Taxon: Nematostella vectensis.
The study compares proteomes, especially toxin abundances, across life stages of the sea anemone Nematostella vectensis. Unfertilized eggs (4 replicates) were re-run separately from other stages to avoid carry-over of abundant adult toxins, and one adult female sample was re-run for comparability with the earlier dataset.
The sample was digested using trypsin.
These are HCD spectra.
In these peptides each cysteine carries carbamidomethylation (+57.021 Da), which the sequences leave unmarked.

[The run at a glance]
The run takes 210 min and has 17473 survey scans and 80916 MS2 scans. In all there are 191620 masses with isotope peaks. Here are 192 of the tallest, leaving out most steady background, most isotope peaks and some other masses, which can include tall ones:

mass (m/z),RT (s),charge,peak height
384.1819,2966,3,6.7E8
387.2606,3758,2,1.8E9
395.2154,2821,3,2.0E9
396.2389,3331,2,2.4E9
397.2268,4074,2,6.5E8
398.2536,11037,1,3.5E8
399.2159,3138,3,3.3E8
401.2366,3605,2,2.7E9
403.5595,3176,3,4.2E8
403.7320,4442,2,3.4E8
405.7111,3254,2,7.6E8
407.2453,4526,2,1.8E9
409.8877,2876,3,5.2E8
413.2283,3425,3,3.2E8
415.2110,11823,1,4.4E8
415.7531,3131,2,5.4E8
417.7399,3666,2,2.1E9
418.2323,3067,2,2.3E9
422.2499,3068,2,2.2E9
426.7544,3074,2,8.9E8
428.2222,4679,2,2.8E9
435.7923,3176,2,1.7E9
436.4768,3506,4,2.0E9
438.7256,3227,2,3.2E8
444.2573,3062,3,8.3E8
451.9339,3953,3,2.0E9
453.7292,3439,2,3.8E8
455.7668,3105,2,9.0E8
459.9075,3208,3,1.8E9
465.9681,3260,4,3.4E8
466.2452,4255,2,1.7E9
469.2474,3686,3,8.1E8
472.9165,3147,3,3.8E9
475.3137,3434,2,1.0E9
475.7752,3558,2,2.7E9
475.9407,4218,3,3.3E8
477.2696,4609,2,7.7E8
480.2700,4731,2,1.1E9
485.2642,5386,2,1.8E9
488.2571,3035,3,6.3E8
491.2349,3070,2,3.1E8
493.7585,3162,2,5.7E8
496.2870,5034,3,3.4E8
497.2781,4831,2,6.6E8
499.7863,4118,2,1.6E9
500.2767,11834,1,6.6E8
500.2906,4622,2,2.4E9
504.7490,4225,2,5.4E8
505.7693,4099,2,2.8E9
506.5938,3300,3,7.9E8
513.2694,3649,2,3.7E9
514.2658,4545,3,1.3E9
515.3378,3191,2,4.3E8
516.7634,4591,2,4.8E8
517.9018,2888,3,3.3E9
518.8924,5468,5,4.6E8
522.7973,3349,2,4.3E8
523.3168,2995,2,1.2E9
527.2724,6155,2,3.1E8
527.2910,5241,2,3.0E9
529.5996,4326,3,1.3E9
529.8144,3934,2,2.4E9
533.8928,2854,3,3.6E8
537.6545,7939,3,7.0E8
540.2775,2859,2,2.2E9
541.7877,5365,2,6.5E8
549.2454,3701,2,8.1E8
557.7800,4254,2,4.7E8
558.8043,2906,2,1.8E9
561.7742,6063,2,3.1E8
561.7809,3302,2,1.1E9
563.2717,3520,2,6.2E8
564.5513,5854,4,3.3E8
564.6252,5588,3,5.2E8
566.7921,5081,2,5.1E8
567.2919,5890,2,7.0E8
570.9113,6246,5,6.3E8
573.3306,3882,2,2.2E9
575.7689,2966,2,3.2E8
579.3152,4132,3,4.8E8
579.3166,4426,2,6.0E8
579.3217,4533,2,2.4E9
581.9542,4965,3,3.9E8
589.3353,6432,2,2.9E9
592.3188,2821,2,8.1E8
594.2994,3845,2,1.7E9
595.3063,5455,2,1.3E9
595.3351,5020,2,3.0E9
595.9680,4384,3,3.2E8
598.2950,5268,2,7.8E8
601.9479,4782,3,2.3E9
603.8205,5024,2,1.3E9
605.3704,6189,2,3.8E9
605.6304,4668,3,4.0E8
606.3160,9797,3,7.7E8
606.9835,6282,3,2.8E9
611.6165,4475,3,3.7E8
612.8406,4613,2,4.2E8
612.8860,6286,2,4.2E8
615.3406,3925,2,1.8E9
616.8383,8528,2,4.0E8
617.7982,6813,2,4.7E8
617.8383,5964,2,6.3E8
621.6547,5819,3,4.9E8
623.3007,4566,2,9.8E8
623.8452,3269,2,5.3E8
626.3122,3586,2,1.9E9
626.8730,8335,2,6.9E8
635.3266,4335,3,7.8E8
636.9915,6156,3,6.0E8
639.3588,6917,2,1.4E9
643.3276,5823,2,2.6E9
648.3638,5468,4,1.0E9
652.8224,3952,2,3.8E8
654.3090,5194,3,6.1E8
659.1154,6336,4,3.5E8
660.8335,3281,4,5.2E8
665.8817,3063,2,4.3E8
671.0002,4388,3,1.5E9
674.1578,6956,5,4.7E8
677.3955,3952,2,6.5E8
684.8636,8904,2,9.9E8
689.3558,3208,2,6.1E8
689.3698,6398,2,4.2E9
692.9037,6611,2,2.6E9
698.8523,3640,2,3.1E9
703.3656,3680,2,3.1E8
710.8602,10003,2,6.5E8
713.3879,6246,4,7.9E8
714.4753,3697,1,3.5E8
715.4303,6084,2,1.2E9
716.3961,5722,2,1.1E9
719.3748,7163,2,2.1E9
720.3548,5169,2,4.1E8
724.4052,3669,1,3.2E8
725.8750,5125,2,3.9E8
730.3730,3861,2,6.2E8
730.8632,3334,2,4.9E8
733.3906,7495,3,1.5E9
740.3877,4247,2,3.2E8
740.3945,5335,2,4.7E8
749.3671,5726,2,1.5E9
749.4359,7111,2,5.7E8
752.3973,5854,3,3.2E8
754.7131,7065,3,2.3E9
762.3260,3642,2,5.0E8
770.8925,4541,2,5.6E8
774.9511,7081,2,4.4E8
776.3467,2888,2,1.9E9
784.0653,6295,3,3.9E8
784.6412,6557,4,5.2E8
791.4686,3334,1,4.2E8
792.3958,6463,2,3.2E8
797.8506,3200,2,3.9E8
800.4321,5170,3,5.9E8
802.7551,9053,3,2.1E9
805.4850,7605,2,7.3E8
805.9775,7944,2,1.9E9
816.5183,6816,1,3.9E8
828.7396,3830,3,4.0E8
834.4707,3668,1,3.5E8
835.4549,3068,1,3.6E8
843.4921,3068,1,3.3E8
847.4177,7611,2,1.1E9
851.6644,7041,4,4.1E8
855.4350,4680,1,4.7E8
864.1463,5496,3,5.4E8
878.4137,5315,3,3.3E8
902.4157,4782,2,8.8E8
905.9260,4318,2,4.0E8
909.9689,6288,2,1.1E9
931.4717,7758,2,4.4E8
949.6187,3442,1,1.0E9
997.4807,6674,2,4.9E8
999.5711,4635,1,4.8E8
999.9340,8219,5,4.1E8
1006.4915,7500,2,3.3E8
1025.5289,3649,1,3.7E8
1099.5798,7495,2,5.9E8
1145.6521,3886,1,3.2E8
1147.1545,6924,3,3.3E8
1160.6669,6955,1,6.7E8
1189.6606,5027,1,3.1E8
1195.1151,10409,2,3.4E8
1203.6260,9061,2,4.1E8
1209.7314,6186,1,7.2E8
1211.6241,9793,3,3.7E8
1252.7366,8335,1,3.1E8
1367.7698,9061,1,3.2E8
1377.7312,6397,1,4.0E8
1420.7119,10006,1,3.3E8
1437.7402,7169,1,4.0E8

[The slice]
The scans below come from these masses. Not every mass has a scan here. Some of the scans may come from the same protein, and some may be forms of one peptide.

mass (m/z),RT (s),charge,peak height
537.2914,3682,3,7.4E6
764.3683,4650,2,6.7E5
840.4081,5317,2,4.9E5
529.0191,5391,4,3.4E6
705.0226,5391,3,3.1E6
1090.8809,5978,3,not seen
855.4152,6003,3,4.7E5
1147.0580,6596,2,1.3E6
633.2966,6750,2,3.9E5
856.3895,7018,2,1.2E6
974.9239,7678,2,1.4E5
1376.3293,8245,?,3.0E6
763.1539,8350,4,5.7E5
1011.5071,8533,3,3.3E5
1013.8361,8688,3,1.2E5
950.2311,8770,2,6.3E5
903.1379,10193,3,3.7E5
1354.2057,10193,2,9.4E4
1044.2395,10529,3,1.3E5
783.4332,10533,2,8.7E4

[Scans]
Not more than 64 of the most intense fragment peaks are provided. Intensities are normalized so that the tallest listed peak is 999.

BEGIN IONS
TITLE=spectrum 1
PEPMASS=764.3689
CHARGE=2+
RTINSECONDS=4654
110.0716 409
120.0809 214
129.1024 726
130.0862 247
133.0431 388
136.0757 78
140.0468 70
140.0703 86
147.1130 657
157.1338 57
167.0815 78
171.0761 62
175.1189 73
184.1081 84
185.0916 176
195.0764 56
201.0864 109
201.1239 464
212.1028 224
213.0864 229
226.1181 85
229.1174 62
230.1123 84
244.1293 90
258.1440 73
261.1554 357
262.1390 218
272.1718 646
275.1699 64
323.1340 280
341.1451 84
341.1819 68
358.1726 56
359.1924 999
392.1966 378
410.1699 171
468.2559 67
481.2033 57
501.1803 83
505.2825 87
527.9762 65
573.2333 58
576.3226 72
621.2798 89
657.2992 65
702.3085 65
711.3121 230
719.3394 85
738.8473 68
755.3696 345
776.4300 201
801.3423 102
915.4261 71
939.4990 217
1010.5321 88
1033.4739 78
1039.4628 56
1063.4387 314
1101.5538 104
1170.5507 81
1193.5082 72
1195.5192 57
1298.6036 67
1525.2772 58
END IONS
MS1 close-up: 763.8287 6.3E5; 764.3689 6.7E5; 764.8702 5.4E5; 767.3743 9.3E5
Likeliest peptide: QTQCAYSLAIMNK
ID confidence: very high
Next best: -
Source protein: Amidophosphoribosyltransferase (NEMVEDRAFT_v1g248582, A7T274)
Peak annotations: y(1) 147.1130, y(2) 261.1554, y(3) 392.1966, y(4) 505.2825, y(5) 576.3226, y(7) 776.4300, y(8) 939.4990, y(9) 1010.5321, y(10) 1170.5507, y(11) 1298.6036, b(2) 230.1123, b(3) 358.1726, y(1)-H2O 129.1024, y(1)-NH3 130.0862, y(2)-NH3 244.1293, b(2)-H2O 212.1028, b(2)-NH3 213.0864, b(3)-NH3 341.1451, b(4)-NH3 501.1803, precursor-H2O++ 755.3696, imm. C(cam) 133.0431, imm. Y 136.0757

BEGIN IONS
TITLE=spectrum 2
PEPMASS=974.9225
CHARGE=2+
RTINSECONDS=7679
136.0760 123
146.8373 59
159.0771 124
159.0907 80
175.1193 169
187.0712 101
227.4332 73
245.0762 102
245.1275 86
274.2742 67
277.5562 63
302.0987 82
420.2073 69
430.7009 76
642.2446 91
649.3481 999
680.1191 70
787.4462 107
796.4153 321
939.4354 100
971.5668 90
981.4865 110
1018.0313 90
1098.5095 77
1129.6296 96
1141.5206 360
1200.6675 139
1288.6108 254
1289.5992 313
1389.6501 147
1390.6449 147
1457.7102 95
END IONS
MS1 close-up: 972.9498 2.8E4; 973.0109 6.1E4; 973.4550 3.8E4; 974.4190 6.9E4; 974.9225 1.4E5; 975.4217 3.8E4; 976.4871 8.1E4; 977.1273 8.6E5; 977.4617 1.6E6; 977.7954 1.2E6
Likeliest peptide: DADEQTFCNAFPFMVR selected as M+1
ID confidence: very high
Next best: -
Source protein: Large proline-rich protein BAG6 (NEMVEDRAFT_v1g204128, A7RYS4)
Peak annotations: y(1) 175.1193, y(5) 649.3481, y(6) 796.4153, y(8) 981.4865, y(9) 1141.5206, y(10) 1288.6108, y(11) 1389.6501, b(2) 187.0712, b(3) 302.0987, b(6)-H2O 642.2446, a(2) 159.0771, internal DE 245.0762, internal FP 245.1275, y(11) isotope 1390.6449

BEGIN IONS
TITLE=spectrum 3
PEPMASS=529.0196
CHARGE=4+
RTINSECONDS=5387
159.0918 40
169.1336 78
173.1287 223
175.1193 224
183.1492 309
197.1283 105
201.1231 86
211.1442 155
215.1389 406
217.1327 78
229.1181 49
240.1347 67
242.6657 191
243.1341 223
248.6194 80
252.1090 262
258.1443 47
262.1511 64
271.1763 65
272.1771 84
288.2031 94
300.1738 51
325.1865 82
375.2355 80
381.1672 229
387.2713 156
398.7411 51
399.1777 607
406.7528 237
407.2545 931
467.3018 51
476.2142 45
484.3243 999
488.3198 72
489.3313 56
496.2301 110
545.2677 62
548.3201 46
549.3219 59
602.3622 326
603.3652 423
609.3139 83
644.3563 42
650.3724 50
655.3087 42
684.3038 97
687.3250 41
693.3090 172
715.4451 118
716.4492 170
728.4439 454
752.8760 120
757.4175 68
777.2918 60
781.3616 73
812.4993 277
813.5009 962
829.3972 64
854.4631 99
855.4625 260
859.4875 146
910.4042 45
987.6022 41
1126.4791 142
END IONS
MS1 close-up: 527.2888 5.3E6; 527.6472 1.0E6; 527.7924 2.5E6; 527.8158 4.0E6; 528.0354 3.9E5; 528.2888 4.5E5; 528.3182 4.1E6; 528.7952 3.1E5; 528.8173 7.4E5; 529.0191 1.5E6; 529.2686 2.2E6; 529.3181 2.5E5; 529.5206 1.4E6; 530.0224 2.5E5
Likeliest peptide: HNFPIGDESEKMPFPVIR
ID confidence: very high
Next best: -
Source protein: fumarate hydratase (NEMVEDRAFT_v1g237597, A7SYK1)
Peak annotations: y(1) 175.1193, y(2) 288.2031, y(3) 387.2713, y(4) 484.3243, y(4)++ 242.6657, y(6) 728.4439, y(7) 859.4875, y(13)++ 752.8760, b(2) 252.1090, b(3) 399.1777, b(4) 496.2301, b(4)++ 248.6194, b(5) 609.3139, b(7) 781.3616, b(8) 910.4042, b(10) 1126.4791, b(12)++ 693.3090, y(2)-NH3 271.1763, y(4)-NH3 467.3018, b(3)-H2O 381.1672, b(12)-H2O++ 684.3038, internal SEKM 476.2142

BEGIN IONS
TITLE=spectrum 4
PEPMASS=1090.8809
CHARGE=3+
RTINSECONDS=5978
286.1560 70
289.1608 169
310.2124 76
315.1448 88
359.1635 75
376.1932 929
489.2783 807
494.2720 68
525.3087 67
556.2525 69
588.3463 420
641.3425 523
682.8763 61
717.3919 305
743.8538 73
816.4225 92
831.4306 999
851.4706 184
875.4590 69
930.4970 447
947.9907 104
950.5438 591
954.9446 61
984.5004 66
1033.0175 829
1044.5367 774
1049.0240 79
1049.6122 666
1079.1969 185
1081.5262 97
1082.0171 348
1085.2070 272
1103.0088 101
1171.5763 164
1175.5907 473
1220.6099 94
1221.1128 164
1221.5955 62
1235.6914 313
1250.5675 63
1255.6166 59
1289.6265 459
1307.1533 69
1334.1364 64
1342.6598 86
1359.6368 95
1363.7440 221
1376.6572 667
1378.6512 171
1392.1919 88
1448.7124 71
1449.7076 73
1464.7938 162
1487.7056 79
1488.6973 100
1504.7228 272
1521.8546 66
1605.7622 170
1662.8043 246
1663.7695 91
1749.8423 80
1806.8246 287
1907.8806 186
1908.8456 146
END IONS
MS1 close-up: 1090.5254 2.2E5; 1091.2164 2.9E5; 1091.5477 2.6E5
Likeliest peptide: LKDHFPLVVWQTGSGTQSNMNVNEVISNR
ID confidence: very high
Next best: -
Source protein: fumarate hydratase (NEMVEDRAFT_v1g237597, A7SYK1)
Peak annotations: y(2) 289.1608, y(3) 376.1932, y(4) 489.2783, y(5) 588.3463, y(6) 717.3919, y(7) 831.4306, y(8) 930.4970, y(9) 1044.5367, y(10) 1175.5907, y(11) 1289.6265, y(12) 1376.6572, y(13) 1504.7228, y(14) 1605.7622, y(15) 1662.8043, y(17) 1806.8246, y(18) 1907.8806, b(4) 494.2720, b(5) 641.3425, b(7) 851.4706, b(8) 950.5438, b(9) 1049.6122, b(9)++ 525.3087, b(10) 1235.6914, b(11) 1363.7440, b(12) 1464.7938, b(17)++ 947.9907, b(22)++ 1220.6099, y(3)-NH3 359.1635, y(12)-NH3 1359.6368, y(13)-NH3 1487.7056, y(13)-H2O++ 743.8538, y(20)-NH3++ 1103.0088, y(24)-NH3++ 1307.1533, y(26)-H2O++ 1448.7124, b(16)-NH3++ 875.4590, precursor-NH3+++ 1085.2070, internal VW 286.1560, internal PLV 310.2124, internal WQ 315.1448, b(22)++ isotope 1221.1128, y(13)-NH3 isotope 1488.6973

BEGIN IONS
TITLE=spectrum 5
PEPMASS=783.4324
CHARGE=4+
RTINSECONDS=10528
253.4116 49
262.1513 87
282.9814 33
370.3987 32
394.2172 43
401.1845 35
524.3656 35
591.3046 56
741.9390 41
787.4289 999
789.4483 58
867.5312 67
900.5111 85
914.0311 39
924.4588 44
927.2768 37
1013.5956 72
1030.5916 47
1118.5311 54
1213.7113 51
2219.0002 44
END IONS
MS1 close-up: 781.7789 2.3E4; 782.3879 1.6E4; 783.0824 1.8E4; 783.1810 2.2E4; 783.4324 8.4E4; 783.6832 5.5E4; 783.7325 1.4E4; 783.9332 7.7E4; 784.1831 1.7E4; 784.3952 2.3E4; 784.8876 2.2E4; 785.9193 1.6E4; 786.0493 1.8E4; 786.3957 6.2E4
Likeliest peptide: none found

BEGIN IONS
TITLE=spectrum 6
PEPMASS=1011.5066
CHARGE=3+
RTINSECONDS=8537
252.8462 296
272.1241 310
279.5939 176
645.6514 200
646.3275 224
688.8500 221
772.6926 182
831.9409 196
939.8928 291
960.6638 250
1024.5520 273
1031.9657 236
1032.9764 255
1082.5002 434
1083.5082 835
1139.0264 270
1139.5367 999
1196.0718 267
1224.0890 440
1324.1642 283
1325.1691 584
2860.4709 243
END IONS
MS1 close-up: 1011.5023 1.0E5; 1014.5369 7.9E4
Likeliest peptide: EAAISLGLLTSEQFDEWVRPEDMLGPK selected as M+1
ID confidence: low
Next best: -
Source protein: fumarate hydratase (NEMVEDRAFT_v1g237597, A7SYK1), if the peptide is right
Peak annotations: y(17)++ 1031.9657, y(18)++ 1082.5002, y(19)++ 1139.0264, y(21)++ 1224.0890, y(23)++ 1324.1642, b(3) 272.1241, y(19)++ isotope 1139.5367

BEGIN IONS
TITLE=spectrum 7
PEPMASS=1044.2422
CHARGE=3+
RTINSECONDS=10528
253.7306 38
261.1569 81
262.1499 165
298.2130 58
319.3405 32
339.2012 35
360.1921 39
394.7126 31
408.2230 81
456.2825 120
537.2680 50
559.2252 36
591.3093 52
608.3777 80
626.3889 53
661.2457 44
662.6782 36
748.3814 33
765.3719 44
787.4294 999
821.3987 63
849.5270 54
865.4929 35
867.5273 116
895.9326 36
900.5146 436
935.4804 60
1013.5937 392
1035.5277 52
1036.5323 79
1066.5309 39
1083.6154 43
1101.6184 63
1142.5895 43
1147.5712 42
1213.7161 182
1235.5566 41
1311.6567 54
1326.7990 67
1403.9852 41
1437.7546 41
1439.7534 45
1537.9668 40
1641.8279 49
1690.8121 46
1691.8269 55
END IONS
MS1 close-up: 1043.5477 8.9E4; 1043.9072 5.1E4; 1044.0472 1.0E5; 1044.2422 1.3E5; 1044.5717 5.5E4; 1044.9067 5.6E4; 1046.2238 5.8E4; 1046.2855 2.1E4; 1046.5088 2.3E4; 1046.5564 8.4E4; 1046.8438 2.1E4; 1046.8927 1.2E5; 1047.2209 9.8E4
Likeliest peptide: unidentified

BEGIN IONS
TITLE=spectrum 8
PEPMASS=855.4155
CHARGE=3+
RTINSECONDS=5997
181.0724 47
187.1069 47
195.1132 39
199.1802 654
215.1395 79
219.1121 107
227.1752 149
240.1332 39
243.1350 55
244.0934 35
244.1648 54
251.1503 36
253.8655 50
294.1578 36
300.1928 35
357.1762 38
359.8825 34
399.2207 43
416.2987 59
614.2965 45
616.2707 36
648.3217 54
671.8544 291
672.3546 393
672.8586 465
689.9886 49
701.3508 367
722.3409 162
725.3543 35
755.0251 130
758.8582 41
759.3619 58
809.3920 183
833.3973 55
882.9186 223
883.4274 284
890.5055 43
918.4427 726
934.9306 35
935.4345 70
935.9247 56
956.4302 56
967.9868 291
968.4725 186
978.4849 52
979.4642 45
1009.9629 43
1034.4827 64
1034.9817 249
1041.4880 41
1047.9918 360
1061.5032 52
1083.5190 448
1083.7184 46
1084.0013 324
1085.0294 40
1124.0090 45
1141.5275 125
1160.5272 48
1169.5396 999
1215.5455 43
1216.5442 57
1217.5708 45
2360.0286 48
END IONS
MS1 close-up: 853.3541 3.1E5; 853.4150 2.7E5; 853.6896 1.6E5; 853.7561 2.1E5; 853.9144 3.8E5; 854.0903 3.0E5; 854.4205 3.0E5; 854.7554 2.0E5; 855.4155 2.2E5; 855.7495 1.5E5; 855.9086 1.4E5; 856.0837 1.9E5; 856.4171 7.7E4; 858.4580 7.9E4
Likeliest peptide: LIGDACVAFTDNCVNGIIANRDR
ID confidence: high
Next best: -
Source protein: fumarate hydratase (NEMVEDRAFT_v1g237597, A7SYK1)
Peak annotations: y(12)++ 701.3508, y(13)++ 758.8582, y(14)++ 809.3920, y(15)++ 882.9186, y(16)++ 918.4427, y(17)++ 967.9868, y(18)++ 1047.9918, y(19)++ 1083.5190, y(21)++ 1169.5396, b(2) 227.1752, b(4) 399.2207, y(5)-NH3 614.2965, y(21)-H2O++ 1160.5272, y(22)-NH3++ 1217.5708, a(2) 199.1802, internal AF 219.1121, internal GDA 244.0934, internal IGDA 357.1762, y(13)++ isotope 759.3619, y(15)++ isotope 883.4274

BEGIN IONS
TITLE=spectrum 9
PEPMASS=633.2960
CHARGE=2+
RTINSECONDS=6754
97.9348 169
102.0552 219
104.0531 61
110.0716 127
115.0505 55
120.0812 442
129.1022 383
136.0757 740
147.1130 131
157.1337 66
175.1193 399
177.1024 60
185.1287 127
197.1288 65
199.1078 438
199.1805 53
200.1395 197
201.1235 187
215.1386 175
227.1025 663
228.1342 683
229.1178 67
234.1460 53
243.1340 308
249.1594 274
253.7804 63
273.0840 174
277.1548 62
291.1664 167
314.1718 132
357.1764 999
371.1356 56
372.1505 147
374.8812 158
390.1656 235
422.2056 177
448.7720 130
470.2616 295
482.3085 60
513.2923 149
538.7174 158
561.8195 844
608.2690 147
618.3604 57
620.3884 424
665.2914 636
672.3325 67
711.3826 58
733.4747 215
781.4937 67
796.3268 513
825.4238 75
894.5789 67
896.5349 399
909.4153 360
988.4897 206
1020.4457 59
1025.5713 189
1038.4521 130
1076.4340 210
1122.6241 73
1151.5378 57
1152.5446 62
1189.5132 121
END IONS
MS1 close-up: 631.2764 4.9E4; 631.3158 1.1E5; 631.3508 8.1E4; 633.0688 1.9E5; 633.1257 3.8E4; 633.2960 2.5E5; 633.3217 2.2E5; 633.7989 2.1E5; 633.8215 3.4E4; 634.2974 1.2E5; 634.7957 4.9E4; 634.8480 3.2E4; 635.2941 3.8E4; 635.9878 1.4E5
Likeliest peptide: [Carbamyl]-AIELMGGEMGSK
ID confidence: high
Next best: -
Source protein: fumarate hydratase (NEMVEDRAFT_v1g237597, A7SYK1)
Peak annotations: y(1) 147.1130, y(2) 234.1460, y(3) 291.1664, y(4) 422.2056, y(6) 608.2690, y(7) 665.2914, y(8) 796.3268, y(9) 909.4153, y(10) 1038.4521, y(11) 1151.5378, b(1) 115.0505, b(2) 228.1342, b(3) 357.1764, b(4) 470.2616, y(1)-H2O 129.1022, y(10)-H2O 1020.4457, a(2) 200.1395, imm. E 102.0552, imm. M 104.0531, y(11) isotope 1152.5446

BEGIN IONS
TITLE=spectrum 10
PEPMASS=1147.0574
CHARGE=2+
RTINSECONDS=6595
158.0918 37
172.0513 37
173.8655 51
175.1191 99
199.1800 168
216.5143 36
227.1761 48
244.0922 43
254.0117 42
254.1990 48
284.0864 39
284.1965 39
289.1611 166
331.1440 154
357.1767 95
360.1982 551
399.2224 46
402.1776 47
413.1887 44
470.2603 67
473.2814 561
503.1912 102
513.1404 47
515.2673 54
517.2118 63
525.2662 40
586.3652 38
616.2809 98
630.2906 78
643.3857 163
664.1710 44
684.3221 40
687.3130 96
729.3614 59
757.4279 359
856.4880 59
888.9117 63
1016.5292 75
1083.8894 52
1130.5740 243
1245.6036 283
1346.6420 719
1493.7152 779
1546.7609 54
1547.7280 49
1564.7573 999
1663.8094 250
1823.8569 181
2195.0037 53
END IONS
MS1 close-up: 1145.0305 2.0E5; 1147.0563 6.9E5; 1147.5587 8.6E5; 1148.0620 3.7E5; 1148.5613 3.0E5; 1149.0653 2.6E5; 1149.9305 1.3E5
Likeliest peptide: LIGDACVAFTDNCVNGIIANR
ID confidence: very high
Next best: -
Source protein: fumarate hydratase (NEMVEDRAFT_v1g237597, A7SYK1)
Peak annotations: y(1) 175.1191, y(2) 289.1611, y(3) 360.1982, y(4) 473.2814, y(5) 586.3652, y(6) 643.3857, y(7) 757.4279, y(8) 856.4880, y(9) 1016.5292, y(10) 1130.5740, y(11) 1245.6036, y(12) 1346.6420, y(13) 1493.7152, y(14) 1564.7573, y(15) 1663.8094, y(16) 1823.8569, b(2) 227.1761, b(3) 284.1965, b(4) 399.2224, b(5) 470.2603, b(6) 630.2906, b(7) 729.3614, y(1)-NH3 158.0918, y(14)-H2O 1546.7609, y(14)-NH3 1547.7280, a(2) 199.1800, internal GDA 244.0922, internal ACV 331.1440, internal IGDA 357.1767, internal ACVA 402.1776

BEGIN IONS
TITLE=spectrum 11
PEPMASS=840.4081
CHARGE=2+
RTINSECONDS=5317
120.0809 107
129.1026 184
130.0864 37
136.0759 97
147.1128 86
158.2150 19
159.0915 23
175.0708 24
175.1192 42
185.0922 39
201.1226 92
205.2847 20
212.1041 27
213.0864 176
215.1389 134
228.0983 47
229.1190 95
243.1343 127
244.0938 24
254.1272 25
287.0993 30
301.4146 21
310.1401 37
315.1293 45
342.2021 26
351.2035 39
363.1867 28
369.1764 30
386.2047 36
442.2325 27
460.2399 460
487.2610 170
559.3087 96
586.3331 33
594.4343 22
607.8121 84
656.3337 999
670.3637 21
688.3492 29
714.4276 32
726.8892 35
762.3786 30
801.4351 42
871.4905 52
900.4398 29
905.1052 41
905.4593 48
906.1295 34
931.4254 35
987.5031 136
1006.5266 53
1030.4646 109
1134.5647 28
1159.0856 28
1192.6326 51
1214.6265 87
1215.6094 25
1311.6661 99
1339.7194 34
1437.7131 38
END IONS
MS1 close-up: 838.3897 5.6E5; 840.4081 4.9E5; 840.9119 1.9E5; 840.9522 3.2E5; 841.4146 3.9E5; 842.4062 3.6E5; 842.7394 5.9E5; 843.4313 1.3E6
Likeliest peptide: IETDSFGEIEVPSEK
ID confidence: very high
Next best: -
Source protein: fumarate hydratase (NEMVEDRAFT_v1g237597, A7SYK1)
Peak annotations: y(1) 147.1128, y(3) 363.1867, y(4) 460.2399, y(5) 559.3087, y(6) 688.3492, y(7) 801.4351, y(9) 987.5031, y(10) 1134.5647, b(2) 243.1343, y(1)-H2O 129.1026, y(1)-NH3 130.0864, y(4)-H2O 442.2325, a(2) 215.1389, internal IEV 342.2021, imm. F 120.0809

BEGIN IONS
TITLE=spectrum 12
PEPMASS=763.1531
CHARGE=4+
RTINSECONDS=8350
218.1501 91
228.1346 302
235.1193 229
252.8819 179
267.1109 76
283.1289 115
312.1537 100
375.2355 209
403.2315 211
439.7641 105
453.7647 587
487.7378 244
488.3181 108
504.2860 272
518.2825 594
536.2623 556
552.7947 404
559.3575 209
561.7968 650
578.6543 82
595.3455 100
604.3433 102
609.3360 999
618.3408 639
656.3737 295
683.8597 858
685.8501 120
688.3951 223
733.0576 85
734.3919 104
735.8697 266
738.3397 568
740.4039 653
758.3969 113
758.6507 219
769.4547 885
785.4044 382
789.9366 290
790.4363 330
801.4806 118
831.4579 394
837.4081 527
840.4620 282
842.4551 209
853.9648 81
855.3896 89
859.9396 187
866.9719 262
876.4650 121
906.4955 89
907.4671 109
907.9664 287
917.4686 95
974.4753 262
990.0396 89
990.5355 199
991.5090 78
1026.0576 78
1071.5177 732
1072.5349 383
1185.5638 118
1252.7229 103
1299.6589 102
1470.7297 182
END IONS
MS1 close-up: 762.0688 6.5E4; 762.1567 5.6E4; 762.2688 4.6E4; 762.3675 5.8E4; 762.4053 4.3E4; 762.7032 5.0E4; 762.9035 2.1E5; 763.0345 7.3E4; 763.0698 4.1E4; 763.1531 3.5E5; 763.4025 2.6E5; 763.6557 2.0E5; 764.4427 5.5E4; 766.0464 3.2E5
Likeliest peptide: DRISALLHESLMLVTALNPHVGYDNAAK selected as M+1
ID confidence: very high
Next best: -
Source protein: fumarate hydratase (NEMVEDRAFT_v1g237597, A7SYK1)
Peak annotations: y(2) 218.1501, y(4) 403.2315, y(7) 738.3397, y(8) 837.4081, y(9) 974.4753, y(9)++ 487.7378, y(10) 1071.5177, y(10)++ 536.2623, y(11) 1185.5638, y(14) 1470.7297, y(14)++ 735.8697, y(15)++ 785.4044, y(17)++ 907.4671, b(6) 656.3737, b(7) 769.4547, b(8)++ 453.7647, b(9)++ 518.2825, b(10)++ 561.7968, b(11)++ 618.3408, b(12)++ 683.8597, b(13)++ 740.4039, b(14)++ 789.9366, b(15)++ 840.4620, b(10)-H2O++ 552.7947, b(11)-H2O++ 609.3360, b(15)-H2O++ 831.4579, b(16)-H2O++ 866.9719, precursor-H2O++++ 758.3969, precursor-NH3++++ 758.6507, internal LN 228.1346, internal PH 235.1193, internal HE 267.1109, b(14)++ isotope 790.4363, y(17)++ isotope 907.9664

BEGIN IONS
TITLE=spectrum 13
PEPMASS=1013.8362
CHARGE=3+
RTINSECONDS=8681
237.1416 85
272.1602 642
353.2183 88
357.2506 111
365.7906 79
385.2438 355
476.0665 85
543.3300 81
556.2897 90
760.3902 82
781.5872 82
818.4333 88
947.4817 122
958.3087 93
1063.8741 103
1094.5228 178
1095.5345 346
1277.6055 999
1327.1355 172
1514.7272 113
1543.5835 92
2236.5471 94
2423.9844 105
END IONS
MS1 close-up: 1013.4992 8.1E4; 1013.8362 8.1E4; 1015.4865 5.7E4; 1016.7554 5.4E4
Likeliest peptide: SLAIVPPERDNYPAFCIFEYVYFAR selected as M+2
ID confidence: high
Next best: -
Source protein: Amidophosphoribosyltransferase (NEMVEDRAFT_v1g248582, A7T274)
Peak annotations: y(4) 556.2897, y(6) 818.4333, y(8) 1094.5228, y(11) 1514.7272, y(20)++ 1277.6055, y(21)++ 1327.1355, b(3) 272.1602, b(4) 385.2438, a(4) 357.2506, y(8) isotope 1095.5345

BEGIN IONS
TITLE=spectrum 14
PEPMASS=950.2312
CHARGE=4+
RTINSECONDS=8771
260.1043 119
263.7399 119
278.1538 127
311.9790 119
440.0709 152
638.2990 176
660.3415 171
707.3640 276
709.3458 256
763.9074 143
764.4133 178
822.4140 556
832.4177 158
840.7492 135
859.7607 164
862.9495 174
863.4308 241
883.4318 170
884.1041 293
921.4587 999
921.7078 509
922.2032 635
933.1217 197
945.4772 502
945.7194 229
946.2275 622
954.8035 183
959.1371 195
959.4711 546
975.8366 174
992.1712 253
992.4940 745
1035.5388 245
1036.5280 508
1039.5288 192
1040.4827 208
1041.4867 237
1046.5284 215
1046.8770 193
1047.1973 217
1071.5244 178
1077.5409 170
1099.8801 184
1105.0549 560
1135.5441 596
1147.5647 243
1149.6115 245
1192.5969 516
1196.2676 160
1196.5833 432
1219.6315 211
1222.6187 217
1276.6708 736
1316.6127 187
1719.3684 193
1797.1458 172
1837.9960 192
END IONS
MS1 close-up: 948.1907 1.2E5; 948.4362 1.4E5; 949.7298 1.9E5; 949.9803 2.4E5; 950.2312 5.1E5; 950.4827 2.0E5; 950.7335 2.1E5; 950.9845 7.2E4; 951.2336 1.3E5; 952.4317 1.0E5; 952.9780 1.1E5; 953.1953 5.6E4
Likeliest peptide: LPFTSNPN[Deamidated]KFEGLAAHDAMVELHGALNVIACSLMK selected as M+1
ID confidence: low
Next best: LPFTSNPNKFEGLAAHDAMVELHGALNVIACSLMK selected as M+2 (very low); LPFTSN[Deamidated]PNKFEGLAAHDAMVELHGALNVIACSLMK selected as M+1 (very low)
Deamidation and a 13C precursor both add about 1 Da.
Source protein: fumarate hydratase (NEMVEDRAFT_v1g237597, A7SYK1)
Peak annotations under the best match: y(2) 278.1538, y(5) 638.2990, y(6) 709.3458, y(7) 822.4140, y(9) 1035.5388, y(11) 1219.6315, y(12) 1276.6708, y(13)++ 707.3640, y(14)++ 763.9074, y(19)++ 1036.5280, y(20)++ 1105.0549, y(25)+++ 884.1041, y(26)+++ 933.1217, y(27)+++ 975.8366, y(29)+++ 1046.5284, y(33)+++ 1196.2676, y(34)++++ 921.7078, b(6) 660.3415, b(10) 1147.5647, b(16)++ 863.4308, b(20)++ 1071.5244, b(22)++ 1192.5969, b(26)+++ 921.4587, b(27)+++ 959.4711, b(28)+++ 992.4940, b(12)-NH3 1316.6127, precursor-H2O++++ 945.4772, precursor-NH3++++ 945.7194, y(14)++ isotope 764.4133

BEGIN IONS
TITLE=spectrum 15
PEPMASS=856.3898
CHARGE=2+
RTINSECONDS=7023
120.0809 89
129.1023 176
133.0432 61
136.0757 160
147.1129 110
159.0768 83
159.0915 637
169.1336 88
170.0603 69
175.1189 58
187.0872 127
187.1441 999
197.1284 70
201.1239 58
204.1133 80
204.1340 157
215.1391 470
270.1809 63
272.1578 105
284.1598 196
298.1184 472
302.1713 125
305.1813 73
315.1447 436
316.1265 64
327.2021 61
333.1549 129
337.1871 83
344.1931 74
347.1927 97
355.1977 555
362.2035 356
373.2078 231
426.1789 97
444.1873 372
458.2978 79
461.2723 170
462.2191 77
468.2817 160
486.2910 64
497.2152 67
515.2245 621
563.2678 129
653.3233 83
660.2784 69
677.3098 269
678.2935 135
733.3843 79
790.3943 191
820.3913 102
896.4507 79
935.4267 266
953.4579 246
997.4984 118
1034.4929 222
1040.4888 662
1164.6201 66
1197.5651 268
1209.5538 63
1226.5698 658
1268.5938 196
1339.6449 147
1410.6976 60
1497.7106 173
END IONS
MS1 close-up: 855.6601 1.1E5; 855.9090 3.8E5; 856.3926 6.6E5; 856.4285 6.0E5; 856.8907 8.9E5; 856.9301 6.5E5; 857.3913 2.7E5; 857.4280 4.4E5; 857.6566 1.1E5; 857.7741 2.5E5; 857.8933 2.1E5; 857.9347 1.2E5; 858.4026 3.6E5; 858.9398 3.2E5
Likeliest peptide: [Acetyl]-SWQAYVDNNMVGTGK
ID confidence: very high
Next best: -
Source protein: Profilin (NEMVEDRAFT_v1g171063, A7SIX3)
Peak annotations: y(1) 147.1129, y(2) 204.1340, y(3) 305.1813, y(4) 362.2035, y(5) 461.2723, y(8) 820.3913, y(9) 935.4267, y(10) 1034.4929, y(11) 1197.5651, y(12) 1268.5938, b(2) 316.1265, b(3) 444.1873, b(4) 515.2245, b(5) 678.2935, y(1)-H2O 129.1023, y(4)-H2O 344.1931, b(2)-H2O 298.1184, b(3)-H2O 426.1789, b(4)-H2O 497.2152, b(5)-H2O 660.2784, imm. Y 136.0757, imm. W 159.0915

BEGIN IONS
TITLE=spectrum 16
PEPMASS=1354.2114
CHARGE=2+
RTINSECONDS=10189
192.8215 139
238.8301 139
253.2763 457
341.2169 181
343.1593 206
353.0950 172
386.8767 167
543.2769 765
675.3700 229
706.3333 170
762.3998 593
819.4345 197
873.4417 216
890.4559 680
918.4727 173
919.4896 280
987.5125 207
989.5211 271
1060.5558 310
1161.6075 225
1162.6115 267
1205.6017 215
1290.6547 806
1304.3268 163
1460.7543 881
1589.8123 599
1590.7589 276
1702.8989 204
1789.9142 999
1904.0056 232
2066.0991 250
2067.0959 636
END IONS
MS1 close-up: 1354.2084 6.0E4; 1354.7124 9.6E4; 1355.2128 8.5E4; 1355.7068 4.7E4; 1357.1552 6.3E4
Likeliest peptide: VGADSLVYLSLEGLETAVQSGIQETK
ID confidence: very high
Next best: -
Source protein: Amidophosphoribosyltransferase (NEMVEDRAFT_v1g248582, A7T274)
Peak annotations: y(6) 675.3700, y(7) 762.3998, y(8) 890.4559, y(9) 989.5211, y(10) 1060.5558, y(11) 1161.6075, y(12) 1290.6547, y(14) 1460.7543, y(15) 1589.8123, y(16) 1702.8989, y(17) 1789.9142, y(19) 2066.0991, b(4) 343.1593, b(6) 543.2769, y(8)-NH3 873.4417, b(10)-H2O 987.5125, y(11) isotope 1162.6115

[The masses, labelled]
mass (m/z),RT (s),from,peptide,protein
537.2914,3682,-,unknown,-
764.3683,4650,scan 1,QTQCAYSLAIMNK,Amidophosphoribosyltransferase (A7T274)
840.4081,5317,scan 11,IETDSFGEIEVPSEK,fumarate hydratase (A7SYK1)
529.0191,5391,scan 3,HNFPIGDESEKMPFPVIR,fumarate hydratase (A7SYK1)
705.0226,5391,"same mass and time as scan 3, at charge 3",HNFPIGDESEKMPFPVIR,fumarate hydratase (A7SYK1)
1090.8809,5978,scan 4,LKDHFPLVVWQTGSGTQSNMNVNEVISNR,fumarate hydratase (A7SYK1)
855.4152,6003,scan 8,LIGDACVAFTDNCVNGIIANRDR,fumarate hydratase (A7SYK1)
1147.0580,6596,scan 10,LIGDACVAFTDNCVNGIIANR,fumarate hydratase (A7SYK1)
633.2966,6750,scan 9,[Carbamyl]-AIELMGGEMGSK,fumarate hydratase (A7SYK1)
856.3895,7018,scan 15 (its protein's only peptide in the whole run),[Acetyl]-SWQAYVDNNMVGTGK,Profilin (A7SIX3) (rests on one peptide)
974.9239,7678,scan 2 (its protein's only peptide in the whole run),DADEQTFCNAFPFMVR selected as M+1,Large proline-rich protein BAG6 (A7RYS4) (rests on one peptide)
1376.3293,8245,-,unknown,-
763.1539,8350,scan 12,DRISALLHESLMLVTALNPHVGYDNAAK selected as M+1,fumarate hydratase (A7SYK1)
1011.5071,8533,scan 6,EAAISLGLLTSEQFDEWVRPEDMLGPK selected as M+1 (uncertain),"fumarate hydratase (A7SYK1), if the peptide is right"
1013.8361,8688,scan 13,SLAIVPPERDNYPAFCIFEYVYFAR selected as M+2,Amidophosphoribosyltransferase (A7T274)
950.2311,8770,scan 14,LPFTSNPN[Deamidated]KFEGLAAHDAMVELHGALNVIACSLMK selected as M+1 (uncertain),fumarate hydratase (A7SYK1)
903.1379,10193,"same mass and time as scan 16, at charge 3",VGADSLVYLSLEGLETAVQSGIQETK,Amidophosphoribosyltransferase (A7T274)
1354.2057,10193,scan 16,VGADSLVYLSLEGLETAVQSGIQETK,Amidophosphoribosyltransferase (A7T274)
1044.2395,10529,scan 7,unknown,-
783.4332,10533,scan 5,unknown,-

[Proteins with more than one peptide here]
- Scans 1, 13 and 16: 3 peptides of Amidophosphoribosyltransferase (NEMVEDRAFT_v1g248582, A7T274). These scans cover residues 178-190, 278-302 and 465-490 of its 511 residues.
- Scans 3, 4, 8, 9, 10, 11, 12 and 14: 8 peptides of fumarate hydratase (NEMVEDRAFT_v1g237597, A7SYK1). These scans cover residues 40-54, 65-82, 120-160, 291-325 and 410-458 of its 498 residues. Scan 6 may belong here too.